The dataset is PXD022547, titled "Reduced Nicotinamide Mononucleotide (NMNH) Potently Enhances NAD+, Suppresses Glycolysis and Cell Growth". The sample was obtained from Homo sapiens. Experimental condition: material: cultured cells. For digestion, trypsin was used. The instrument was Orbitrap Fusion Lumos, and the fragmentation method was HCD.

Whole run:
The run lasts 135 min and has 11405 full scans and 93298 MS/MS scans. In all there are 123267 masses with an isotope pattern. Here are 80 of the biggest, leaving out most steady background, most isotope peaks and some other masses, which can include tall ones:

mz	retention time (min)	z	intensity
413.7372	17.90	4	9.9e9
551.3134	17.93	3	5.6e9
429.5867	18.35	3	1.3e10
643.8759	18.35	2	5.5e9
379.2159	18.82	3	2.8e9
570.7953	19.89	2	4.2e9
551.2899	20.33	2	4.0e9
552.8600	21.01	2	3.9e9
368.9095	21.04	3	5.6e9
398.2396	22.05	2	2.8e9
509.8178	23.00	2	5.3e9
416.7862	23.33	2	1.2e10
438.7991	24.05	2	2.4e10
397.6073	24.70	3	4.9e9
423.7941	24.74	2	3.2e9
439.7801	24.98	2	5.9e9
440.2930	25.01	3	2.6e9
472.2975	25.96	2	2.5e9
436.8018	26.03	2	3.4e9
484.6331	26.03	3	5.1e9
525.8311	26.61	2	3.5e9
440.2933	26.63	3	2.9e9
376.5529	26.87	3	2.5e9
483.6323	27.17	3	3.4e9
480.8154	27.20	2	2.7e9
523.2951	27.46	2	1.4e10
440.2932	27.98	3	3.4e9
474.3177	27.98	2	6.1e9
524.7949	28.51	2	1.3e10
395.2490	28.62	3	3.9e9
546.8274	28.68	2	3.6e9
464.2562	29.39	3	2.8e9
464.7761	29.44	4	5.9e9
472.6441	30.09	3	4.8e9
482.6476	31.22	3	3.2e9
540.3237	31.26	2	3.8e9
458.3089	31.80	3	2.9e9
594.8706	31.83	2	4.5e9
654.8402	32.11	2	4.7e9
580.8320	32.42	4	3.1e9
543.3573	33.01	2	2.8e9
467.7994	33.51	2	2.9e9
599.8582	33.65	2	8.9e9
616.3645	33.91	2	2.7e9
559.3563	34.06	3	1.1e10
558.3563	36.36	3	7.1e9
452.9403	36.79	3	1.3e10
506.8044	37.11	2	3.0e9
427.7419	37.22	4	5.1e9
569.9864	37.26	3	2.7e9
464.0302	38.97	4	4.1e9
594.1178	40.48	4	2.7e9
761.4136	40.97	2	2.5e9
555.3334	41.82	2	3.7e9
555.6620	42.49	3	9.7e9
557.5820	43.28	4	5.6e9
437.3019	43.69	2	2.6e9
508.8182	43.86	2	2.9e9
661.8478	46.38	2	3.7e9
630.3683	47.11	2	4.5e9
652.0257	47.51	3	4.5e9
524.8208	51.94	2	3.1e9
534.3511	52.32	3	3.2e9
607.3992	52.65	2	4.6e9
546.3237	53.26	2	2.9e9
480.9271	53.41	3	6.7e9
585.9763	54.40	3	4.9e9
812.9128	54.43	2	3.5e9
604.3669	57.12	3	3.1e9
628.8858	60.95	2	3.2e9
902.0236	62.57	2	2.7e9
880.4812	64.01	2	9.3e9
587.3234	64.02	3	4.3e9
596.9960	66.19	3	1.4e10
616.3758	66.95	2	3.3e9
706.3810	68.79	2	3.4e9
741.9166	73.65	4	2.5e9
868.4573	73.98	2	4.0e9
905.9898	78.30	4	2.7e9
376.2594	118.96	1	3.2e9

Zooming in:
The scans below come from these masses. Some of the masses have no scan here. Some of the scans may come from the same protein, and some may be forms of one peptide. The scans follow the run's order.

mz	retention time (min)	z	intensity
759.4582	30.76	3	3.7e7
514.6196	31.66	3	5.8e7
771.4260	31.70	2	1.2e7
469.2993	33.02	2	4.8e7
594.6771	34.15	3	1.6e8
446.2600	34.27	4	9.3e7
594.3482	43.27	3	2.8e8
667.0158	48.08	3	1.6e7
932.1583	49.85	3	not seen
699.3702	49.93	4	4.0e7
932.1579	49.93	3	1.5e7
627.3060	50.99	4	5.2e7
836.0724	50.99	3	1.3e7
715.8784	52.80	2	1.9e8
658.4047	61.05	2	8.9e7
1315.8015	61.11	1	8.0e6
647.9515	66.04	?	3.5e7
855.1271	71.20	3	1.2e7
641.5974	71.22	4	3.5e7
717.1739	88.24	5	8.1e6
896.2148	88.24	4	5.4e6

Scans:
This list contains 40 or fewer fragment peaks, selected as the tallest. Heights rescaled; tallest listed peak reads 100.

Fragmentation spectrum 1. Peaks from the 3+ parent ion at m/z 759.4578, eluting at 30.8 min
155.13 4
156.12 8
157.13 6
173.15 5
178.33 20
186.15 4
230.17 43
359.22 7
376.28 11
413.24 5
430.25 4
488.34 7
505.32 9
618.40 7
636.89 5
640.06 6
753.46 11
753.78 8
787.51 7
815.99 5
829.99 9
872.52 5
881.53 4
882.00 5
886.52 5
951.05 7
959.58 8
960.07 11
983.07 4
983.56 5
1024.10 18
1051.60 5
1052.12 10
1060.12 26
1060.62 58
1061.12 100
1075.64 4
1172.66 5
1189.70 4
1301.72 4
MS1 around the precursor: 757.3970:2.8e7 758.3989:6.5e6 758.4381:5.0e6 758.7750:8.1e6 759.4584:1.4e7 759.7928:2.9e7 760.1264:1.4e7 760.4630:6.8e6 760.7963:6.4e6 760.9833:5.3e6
Peptide call: (+229.16)-EAK(+229.16)QQEEK(+229.16)IEK(+229.16) [99%]
Explained peaks: tag ion (230.17) | b1 (359.22) | y1 (376.28) | b2 (430.25) | y4^2 (488.34) | y2 (505.32) | y3 (618.40) | y10^3 (640.06) | precursor-18^3 (753.46) | precursor-17^3 (753.78) | b3 (787.51) | b8^2 (829.99) | b9^2 (886.52) | b10^2 (951.05) | y10^2 (959.58) | b6 (1172.66) | b7 (1301.72)

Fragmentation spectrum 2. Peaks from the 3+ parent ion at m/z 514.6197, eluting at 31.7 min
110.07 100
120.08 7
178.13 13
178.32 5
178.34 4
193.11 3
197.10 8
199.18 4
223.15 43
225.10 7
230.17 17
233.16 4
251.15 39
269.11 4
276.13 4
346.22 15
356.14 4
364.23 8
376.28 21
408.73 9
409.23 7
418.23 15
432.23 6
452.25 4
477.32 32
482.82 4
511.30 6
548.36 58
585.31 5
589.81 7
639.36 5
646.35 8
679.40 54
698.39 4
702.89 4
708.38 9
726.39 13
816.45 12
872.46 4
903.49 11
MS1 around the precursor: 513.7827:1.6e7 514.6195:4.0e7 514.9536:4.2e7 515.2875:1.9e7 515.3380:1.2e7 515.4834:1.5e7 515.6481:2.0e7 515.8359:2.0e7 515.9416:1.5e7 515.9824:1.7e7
Peptide call: HLLFQSHMATK(+229.16) [99%]
Explained peaks: imm H (110.07) | imm F (120.08) | internal SH-28 (197.10) | a2 (223.15) | internal SH (225.10) | tag ion (230.17) | b2 (251.15) | internal HM (269.11) | internal FQ (276.13) | b3-18 (346.22) | internal SHM (356.14) | b3 (364.23) | y1 (376.28) | y5^2 (408.73) | b7^2 (432.23) | y6^2 (452.25) | y2 (477.32) | b4 (511.30) | y3 (548.36) | y8^2 (589.81) | b5 (639.36) | y9^2 (646.35) | y4 (679.40) | a6 (698.39) | y10^2 (702.89) | b6-18 (708.38) | b6 (726.39) | y5 (816.45) | y6 (903.49)

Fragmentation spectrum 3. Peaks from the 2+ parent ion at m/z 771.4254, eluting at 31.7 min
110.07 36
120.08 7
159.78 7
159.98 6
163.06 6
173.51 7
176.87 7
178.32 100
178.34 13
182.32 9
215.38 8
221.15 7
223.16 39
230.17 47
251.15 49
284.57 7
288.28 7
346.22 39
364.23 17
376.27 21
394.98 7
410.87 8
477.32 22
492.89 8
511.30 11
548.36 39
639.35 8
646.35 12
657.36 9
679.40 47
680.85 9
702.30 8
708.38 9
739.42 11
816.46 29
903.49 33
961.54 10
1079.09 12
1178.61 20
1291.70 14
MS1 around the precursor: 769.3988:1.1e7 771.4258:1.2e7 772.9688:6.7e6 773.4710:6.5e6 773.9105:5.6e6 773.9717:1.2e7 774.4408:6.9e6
The same neutral mass as scan 2, in a different charge state and at about the same time. Recurring here: that scan's b4, y1, y2, y3, y4, y5, y6 and y9^2.
Peptide call: HLLFQSHMATK(+229.16) [99%]
Explained peaks: imm H (110.07) | imm F (120.08) | a2 (223.16) | tag ion (230.17) | b2 (251.15) | b3-18 (346.22) | b3 (364.23) | y1 (376.27) | y2 (477.32) | b4 (511.30) | y3 (548.36) | y9^2 (646.35) | y4 (679.40) | b6-18 (708.38) | y5 (816.46) | y6 (903.49) | y8 (1178.61) | y9 (1291.70)

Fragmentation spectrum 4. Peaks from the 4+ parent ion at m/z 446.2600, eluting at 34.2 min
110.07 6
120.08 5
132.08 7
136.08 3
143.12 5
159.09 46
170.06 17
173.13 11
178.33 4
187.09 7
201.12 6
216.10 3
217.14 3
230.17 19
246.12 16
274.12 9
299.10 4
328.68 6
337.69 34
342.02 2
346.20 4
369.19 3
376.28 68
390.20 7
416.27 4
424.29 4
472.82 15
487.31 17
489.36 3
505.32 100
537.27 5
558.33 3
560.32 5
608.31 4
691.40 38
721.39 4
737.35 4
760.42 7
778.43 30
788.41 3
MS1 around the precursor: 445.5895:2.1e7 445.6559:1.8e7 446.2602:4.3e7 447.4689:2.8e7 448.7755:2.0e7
Peptide call: (+229.16)-C(+57.02)FAETPNK(+229.16)K(+229.16) [99%]
Explained peaks: imm F (120.08) | tag ion (230.17) | y1 (376.28) | b1 (390.20) | y3^2 (424.29) | y4^2 (472.82) | b2 (537.27) | b3 (608.31) | b4 (737.35)

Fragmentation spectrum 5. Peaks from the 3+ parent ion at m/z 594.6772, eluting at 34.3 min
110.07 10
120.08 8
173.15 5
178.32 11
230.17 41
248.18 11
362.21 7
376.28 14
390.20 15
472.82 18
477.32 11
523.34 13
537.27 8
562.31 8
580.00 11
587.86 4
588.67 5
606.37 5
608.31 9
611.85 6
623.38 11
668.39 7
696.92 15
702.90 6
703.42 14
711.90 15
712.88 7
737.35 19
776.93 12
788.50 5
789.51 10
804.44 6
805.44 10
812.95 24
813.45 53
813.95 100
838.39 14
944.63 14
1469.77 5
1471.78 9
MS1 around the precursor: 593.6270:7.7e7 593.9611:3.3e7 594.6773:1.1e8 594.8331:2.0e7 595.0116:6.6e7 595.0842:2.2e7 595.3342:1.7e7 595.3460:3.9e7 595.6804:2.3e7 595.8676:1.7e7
Same neutral mass as scan 4, in a different charge state and at about the same time. The peaks in common include that scan's b1, b2, b3, b4, y1 and y4^2.
Peptide call: (+229.16)-C(+57.02)FAETPNK(+229.16)K(+229.16) [99%]
Explained peaks: imm F (120.08) | tag ion (230.17) | a1 (362.21) | y1 (376.28) | b1 (390.20) | y4^2 (472.82) | y5^2 (523.34) | b2 (537.27) | y6^2 (587.86) | precursor-18^3 (588.67) | b3 (608.31) | y7^2 (623.38) | y8^2 (696.92) | b4 (737.35) | b5 (838.39) | y4 (944.63)

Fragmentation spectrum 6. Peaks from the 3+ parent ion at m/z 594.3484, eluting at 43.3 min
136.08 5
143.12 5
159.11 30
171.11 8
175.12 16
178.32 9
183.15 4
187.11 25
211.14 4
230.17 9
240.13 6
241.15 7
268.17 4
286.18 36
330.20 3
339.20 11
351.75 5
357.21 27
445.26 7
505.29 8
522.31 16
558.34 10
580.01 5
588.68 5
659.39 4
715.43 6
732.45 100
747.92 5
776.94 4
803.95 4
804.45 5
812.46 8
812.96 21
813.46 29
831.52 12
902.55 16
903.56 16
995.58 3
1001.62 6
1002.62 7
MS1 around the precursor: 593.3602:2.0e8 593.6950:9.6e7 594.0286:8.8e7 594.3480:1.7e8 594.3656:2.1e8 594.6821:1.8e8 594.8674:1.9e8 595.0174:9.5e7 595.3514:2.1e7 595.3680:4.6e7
Peptide call: (+229.16)-GGTLTQYEGK(+229.16)LR [90%]
Explained peaks: imm Y (136.08) | y1 (175.12) | tag ion (230.17) | y4^2 (351.75) | b3 (445.26) | b4 (558.34) | precursor-17^3 (588.68) | b5 (659.39) | y11^2 (747.92) | b11^2 (803.95) | b11^2 M+1 (804.45) | y5 (831.52)

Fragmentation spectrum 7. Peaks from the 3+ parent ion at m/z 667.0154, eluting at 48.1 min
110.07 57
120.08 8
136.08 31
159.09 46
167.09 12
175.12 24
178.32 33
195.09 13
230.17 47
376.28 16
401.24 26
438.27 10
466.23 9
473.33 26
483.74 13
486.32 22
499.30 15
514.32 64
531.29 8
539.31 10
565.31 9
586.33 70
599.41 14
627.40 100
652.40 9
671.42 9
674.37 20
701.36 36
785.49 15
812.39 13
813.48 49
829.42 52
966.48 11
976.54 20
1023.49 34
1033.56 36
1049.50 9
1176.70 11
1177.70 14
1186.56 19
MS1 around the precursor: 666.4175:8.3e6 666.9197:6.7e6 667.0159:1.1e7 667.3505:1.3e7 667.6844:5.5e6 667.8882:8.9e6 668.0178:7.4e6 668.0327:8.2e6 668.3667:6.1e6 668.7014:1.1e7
Peptide call: (+229.16)-GNLLWYGHQDSPQVR [99%]
Explained peaks: imm H (110.07) | imm Y (136.08) | imm W (159.09) | internal GH-28 (167.09) | y1 (175.12) | internal GH (195.09) | tag ion (230.17) | b2 (401.24) | y8^2 (483.74) | a3 (486.32) | y4 (499.30) | b3 (514.32) | y5 (586.33) | a4 (599.41) | b4 (627.40) | y6 (701.36) | a5 (785.49) | y7-17 (812.39) | b5 (813.48) | y7 (829.42) | y8 (966.48) | b6 (976.54) | y9 (1023.49) | b7 (1033.56) | y10 (1186.56)

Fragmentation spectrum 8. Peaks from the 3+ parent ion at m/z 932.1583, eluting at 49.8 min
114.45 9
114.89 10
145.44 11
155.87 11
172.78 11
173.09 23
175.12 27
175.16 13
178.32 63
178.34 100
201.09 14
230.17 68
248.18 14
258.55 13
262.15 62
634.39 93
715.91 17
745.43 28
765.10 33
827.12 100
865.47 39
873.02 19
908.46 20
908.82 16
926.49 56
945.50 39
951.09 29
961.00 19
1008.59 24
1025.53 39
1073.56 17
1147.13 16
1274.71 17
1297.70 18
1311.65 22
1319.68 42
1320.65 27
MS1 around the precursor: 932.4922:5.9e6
Peptide call: AEDGENYDIK(+229.16)K(+229.16)QAEILQESR [99%]
Explained peaks: a2 (173.09) | y1 (175.12) | b2 (201.09) | tag ion (230.17) | y2 (262.15) | y10^2 (715.91) | y6 (745.43) | y17^3 (827.12) | y18^3 (865.47) | precursor-17^3 (926.49) | y8 (945.50) | y12^2 (951.09) | b13^2 (961.00) | y13^2 (1008.59) | b14^2 (1025.53) | y9 (1073.56) | y15^2 (1147.13) | y18^2 (1297.70)

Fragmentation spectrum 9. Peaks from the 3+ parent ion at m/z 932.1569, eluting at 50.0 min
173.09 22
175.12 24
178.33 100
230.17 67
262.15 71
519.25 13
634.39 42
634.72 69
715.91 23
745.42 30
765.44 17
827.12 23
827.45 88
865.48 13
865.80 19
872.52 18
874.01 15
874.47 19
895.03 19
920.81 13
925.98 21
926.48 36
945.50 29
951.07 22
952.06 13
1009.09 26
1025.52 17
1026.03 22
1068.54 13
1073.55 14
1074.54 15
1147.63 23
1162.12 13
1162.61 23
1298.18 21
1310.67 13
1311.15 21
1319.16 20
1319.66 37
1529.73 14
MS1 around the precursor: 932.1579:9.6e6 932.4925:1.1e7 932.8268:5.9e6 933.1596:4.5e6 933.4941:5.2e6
The same precursor as scan 8 and at about the same time. Shared peaks include that scan's y1, y2, y6, y8, y9, y10^2, y12^2 and y17^3.
Peptide call: AEDGENYDIK(+229.16)K(+229.16)QAEILQESR [90%]
Explained peaks: a2 (173.09) | y1 (175.12) | tag ion (230.17) | y2 (262.15) | y4 (519.25) | y10^2 (715.91) | y6 (745.42) | y17^3 (827.12) | y7 (874.47) | precursor-17^3 (926.48) | y8 (945.50) | y12^2 (951.07) | b14^2 (1025.52) | y9 (1073.55) | b19^2 (1310.67)

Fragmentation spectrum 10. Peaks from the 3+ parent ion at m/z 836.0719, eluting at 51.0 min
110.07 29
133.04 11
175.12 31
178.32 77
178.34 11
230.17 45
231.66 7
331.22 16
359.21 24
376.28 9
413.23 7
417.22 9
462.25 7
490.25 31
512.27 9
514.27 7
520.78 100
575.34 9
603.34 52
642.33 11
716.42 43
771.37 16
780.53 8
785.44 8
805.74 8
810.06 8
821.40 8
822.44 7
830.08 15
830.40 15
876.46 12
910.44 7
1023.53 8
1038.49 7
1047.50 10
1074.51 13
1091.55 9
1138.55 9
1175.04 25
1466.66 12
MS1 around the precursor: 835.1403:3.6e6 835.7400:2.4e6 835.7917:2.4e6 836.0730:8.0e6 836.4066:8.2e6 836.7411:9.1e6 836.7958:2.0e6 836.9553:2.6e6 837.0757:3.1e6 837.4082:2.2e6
Peptide call: (+229.16)-EMLIC(+57.02)TNMEDLREQTHTR [99%]
Explained peaks: imm H (110.07) | imm C(cam) (133.04) | y1 (175.12) | tag ion (230.17) | a1 (331.22) | b1 (359.21) | y3 (413.23) | a2 (462.25) | b2 (490.25) | y8-17^2 (512.27) | y4 (514.27) | y8^2 (520.78) | a3 (575.34) | b3 (603.34) | y5 (642.33) | b4 (716.42) | y6 (771.37) | precursor-18^3 (830.08) | precursor-17^3 (830.40) | b5 (876.46) | y7-17 (910.44) | y8-17 (1023.53) | b15-18^2 (1038.49) | b15^2 (1047.50) | y17^2 (1074.51) | b7 (1091.55) | y9-17 (1138.55) | b10 (1466.66)

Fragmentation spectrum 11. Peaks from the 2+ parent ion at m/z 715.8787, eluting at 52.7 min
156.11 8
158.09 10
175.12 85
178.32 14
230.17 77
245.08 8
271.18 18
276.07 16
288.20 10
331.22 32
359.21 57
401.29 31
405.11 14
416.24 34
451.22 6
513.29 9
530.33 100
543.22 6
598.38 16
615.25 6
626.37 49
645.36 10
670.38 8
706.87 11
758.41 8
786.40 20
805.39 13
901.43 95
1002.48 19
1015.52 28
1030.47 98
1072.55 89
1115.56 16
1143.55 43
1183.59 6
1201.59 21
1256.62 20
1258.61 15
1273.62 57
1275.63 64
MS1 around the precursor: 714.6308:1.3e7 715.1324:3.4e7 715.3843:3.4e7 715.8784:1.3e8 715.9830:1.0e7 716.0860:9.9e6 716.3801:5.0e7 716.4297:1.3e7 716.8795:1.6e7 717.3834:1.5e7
Peptide call: (+229.16)-EGPLC(+57.02)DELIR [99%]
Explained peaks: y1-17 (158.09) | y1 (175.12) | tag ion (230.17) | internal DE (245.08) | y2-17 (271.18) | internal C(+57.02)D (276.07) | y2 (288.20) | a1 (331.22) | b1 (359.21) | y3 (401.29) | internal C(+57.02)DE (405.11) | b2 (416.24) | b3 (513.29) | y4 (530.33) | a4 (598.38) | internal PLC(+57.02)DE (615.25) | b4 (626.37) | y5 (645.36) | precursor-18^2 (706.87) | a5 (758.41) | b5 (786.40) | y6 (805.39) | b6 (901.43) | a7 (1002.48) | y8 (1015.52) | b7 (1030.47) | y9 (1072.55) | a8 (1115.56) | b8 (1143.55)

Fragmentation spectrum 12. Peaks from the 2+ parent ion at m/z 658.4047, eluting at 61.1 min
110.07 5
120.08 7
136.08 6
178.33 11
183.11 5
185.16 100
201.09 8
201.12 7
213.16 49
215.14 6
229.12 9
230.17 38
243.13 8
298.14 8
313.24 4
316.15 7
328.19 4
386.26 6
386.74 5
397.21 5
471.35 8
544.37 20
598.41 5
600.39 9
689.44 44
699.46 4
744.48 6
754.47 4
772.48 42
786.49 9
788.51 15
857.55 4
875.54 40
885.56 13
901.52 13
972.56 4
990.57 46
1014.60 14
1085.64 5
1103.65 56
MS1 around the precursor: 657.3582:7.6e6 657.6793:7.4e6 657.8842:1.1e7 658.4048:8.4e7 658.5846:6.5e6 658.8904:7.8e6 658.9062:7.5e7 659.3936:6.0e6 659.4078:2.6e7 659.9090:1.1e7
Peptide call: LVLDSVK(+229.16)LEA [99%]
Explained peaks: a2 (185.16) | y2-18 (201.09) | internal LD-28 (201.12) | b2 (213.16) | internal LE-28 (215.14) | internal LD (229.12) | tag ion (230.17) | internal LE (243.13) | internal LDS-18 (298.14) | internal LDS (316.15) | internal VLD (328.19) | internal K(+229.16)L (471.35) | internal SVK(+229.16) (544.37) | internal K(+229.16)LE (600.39) | y4 (689.44) | internal VK(+229.16)LE (699.46) | y5 (788.51) | y6 (875.54) | y7-18 (972.56) | y7 (990.57) | y8-18 (1085.64) | y8 (1103.65)

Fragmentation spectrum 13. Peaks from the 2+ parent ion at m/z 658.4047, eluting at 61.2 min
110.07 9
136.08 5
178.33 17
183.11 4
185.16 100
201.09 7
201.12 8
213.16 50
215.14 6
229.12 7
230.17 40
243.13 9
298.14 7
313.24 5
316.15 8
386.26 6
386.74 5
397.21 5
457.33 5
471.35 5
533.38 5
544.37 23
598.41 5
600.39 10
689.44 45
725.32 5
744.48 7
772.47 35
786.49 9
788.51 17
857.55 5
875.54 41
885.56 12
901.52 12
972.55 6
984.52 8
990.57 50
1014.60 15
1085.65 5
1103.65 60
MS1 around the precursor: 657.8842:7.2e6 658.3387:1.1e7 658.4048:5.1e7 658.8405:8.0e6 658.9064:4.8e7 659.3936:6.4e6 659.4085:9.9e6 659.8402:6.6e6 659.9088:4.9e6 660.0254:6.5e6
Same precursor as scan 12 and at about the same time. The peaks in common include that scan's b2, y4, y5, y6, y7 and y8.
Peptide call: LVLDSVK(+229.16)LEA [99%]
Explained peaks: a2 (185.16) | y2-18 (201.09) | internal LD-28 (201.12) | b2 (213.16) | internal LE-28 (215.14) | internal LD (229.12) | tag ion (230.17) | internal LE (243.13) | internal LDS-18 (298.14) | internal LDS (316.15) | internal VK(+229.16) (457.33) | internal K(+229.16)L (471.35) | internal SVK(+229.16) (544.37) | internal K(+229.16)LE (600.39) | y4 (689.44) | y5 (788.51) | y6 (875.54) | y7-18 (972.55) | y7 (990.57) | y8-18 (1085.65) | y8 (1103.65)

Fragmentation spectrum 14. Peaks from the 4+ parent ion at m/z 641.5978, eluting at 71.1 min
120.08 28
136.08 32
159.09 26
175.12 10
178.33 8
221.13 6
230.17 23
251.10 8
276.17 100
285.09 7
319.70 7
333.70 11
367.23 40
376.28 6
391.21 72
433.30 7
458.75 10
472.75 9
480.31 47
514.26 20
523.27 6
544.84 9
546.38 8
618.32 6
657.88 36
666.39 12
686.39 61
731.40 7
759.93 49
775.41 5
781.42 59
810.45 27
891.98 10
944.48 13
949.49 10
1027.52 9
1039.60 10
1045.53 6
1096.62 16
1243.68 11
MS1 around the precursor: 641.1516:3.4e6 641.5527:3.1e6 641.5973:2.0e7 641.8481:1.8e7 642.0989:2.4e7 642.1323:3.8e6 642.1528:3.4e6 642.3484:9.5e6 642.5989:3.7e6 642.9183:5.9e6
Peptide call: (+229.16)-HLWDYTFGPEK(+229.16)LNIDTR [99%]
Explained peaks: imm F (120.08) | imm Y (136.08) | imm W (159.09) | y1 (175.12) | tag ion (230.17) | y2 (276.17) | b3^2 (333.70) | b1 (367.23) | b4^2 (391.21) | b5^2 (472.75) | b2 (480.31) | b6-18^2 (514.26) | b6^2 (523.27) | y7^2 (544.84) | y5 (618.32) | y9^2 (657.88) | b3 (666.39) | y10^2 (686.39) | y6 (731.40) | y11^2 (759.93) | b4 (781.42) | y12^2 (810.45) | y13^2 (891.98) | b5 (944.48) | y14^2 (949.49) | b6-18 (1027.52) | b6 (1045.53)

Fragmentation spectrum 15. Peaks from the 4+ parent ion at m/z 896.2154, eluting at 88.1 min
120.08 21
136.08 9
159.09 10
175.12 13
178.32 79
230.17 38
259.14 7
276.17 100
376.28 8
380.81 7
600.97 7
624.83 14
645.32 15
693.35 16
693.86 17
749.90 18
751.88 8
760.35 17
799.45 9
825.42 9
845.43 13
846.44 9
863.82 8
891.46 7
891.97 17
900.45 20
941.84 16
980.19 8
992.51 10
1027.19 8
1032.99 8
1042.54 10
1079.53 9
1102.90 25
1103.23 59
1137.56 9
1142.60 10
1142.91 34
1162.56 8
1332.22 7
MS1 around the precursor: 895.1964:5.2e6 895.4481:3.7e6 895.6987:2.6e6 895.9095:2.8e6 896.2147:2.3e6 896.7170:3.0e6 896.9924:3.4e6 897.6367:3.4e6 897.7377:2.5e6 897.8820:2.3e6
Relative to scan 14, this peptide measures about 1018.47 Da heavier. The peaks in common include scan 14's y1, y2 and y13^2. Moved by the same mass, divided by the ion's charge: scan 14's b4^2 to 900.45 (b10^2 here).
Peptide call: (+229.16)-NWDDMK(+229.16)HLWDYTFGPEK(+229.16)LNIDTR [90%]
Explained peaks: imm F (120.08) | imm Y (136.08) | imm W (159.09) | y1 (175.12) | tag ion (230.17) | y2-17 (259.14) | y2 (276.17) | b6^2 (624.83) | b3 (645.32) | b7^2 (693.35) | b7^2 M+1 (693.86) | b8^2 (749.90) | b4 (760.35) | y13^2 (891.97) | b10^2 (900.45) | y15^2 (1042.54) | b21^3 (1102.90) | b21^3 M+1 (1103.23)

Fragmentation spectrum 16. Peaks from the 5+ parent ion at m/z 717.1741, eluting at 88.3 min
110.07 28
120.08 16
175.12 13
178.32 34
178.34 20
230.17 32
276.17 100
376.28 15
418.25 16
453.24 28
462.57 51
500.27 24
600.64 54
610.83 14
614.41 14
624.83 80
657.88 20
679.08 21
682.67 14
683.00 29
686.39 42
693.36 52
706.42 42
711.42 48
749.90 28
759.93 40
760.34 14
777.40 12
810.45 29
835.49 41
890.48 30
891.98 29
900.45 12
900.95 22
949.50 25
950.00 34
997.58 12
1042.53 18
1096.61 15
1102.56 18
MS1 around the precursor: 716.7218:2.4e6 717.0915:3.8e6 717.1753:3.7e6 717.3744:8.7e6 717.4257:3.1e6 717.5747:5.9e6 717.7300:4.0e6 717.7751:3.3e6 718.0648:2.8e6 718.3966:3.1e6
The same neutral mass as scan 15, at another charge and at about the same time. Recurring here: scan 15's b6^2, b7^2, b8^2, b10^2, y1, y2, y13^2 and y15^2.
Peptide call: (+229.16)-NWDDMK(+229.16)HLWDYTFGPEK(+229.16)LNIDTR [99%]
Explained peaks: imm H (110.07) | imm F (120.08) | y1 (175.12) | tag ion (230.17) | y2 (276.17) | b7^3 (462.57) | b8^3 (500.27) | b10^3 (600.64) | b6^2 (624.83) | y9^2 (657.88) | y10^2 (686.39) | b7^2 (693.36) | b8^2 (749.90) | y11^2 (759.93) | y12^2 (810.45) | y13^2 (891.98) | b10^2 (900.45) | b10^2 M+1 (900.95) | y14^2 (949.50) | y14^2 M+1 (950.00) | y15^2 (1042.53)

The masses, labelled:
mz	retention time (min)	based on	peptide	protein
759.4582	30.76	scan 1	(+229.16)-EAK(+229.16)QQEEK(+229.16)IEK(+229.16)	TBCA
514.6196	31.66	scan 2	HLLFQSHMATK(+229.16)	SEPTIN10
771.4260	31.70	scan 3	HLLFQSHMATK(+229.16)	SEPTIN10
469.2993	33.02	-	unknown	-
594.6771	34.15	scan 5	(+229.16)-C(+57.02)FAETPNK(+229.16)K(+229.16)	EFTUD2
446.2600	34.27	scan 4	(+229.16)-C(+57.02)FAETPNK(+229.16)K(+229.16)	EFTUD2
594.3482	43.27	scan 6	(+229.16)-GGTLTQYEGK(+229.16)LR	UGP2
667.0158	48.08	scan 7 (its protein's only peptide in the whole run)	(+229.16)-GNLLWYGHQDSPQVR	HAUS5 (rests on one peptide)
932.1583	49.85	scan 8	AEDGENYDIK(+229.16)K(+229.16)QAEILQESR	TBCA
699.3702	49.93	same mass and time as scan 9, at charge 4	AEDGENYDIK(+229.16)K(+229.16)QAEILQESR	TBCA
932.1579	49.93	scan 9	AEDGENYDIK(+229.16)K(+229.16)QAEILQESR	TBCA
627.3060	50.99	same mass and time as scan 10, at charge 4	(+229.16)-EMLIC(+57.02)TNMEDLREQTHTR	SEPTIN10
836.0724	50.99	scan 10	(+229.16)-EMLIC(+57.02)TNMEDLREQTHTR	SEPTIN10
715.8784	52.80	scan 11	(+229.16)-EGPLC(+57.02)DELIR	EFTUD2
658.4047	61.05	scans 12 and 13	LVLDSVK(+229.16)LEA	TBCA
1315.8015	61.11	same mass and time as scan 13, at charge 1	LVLDSVK(+229.16)LEA	TBCA
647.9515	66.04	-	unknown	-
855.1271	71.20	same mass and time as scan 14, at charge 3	(+229.16)-HLWDYTFGPEK(+229.16)LNIDTR	ACTR2
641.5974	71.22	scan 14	(+229.16)-HLWDYTFGPEK(+229.16)LNIDTR	ACTR2
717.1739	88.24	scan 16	(+229.16)-NWDDMK(+229.16)HLWDYTFGPEK(+229.16)LNIDTR	ACTR2
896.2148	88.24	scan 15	(+229.16)-NWDDMK(+229.16)HLWDYTFGPEK(+229.16)LNIDTR	ACTR2

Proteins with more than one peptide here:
- Scans 1, 8, 9, 12 and 13: 3 peptides of Tubulin-specific chaperone A (TBCA, O75347). These scans cover residues 29-39, 42-61 and 99-108 of its 108 residues.
- Scans 2, 3 and 10: 2 peptides of Septin-10 (SEPTIN10, Q9P0V9). These scans cover residues 9-19 and 300-317 of its 454 residues.
- Scans 4, 5 and 11: 2 peptides of 116 kDa U5 small nuclear ribonucleoprotein component (EFTUD2, Q15029). These scans cover residues 674-682 and 776-785 of its 972 residues.
- Scans 14, 15 and 16: 2 peptides of Actin-related protein 2 (ACTR2, P61160). These scans cover residues 81-103 of its 394 residues.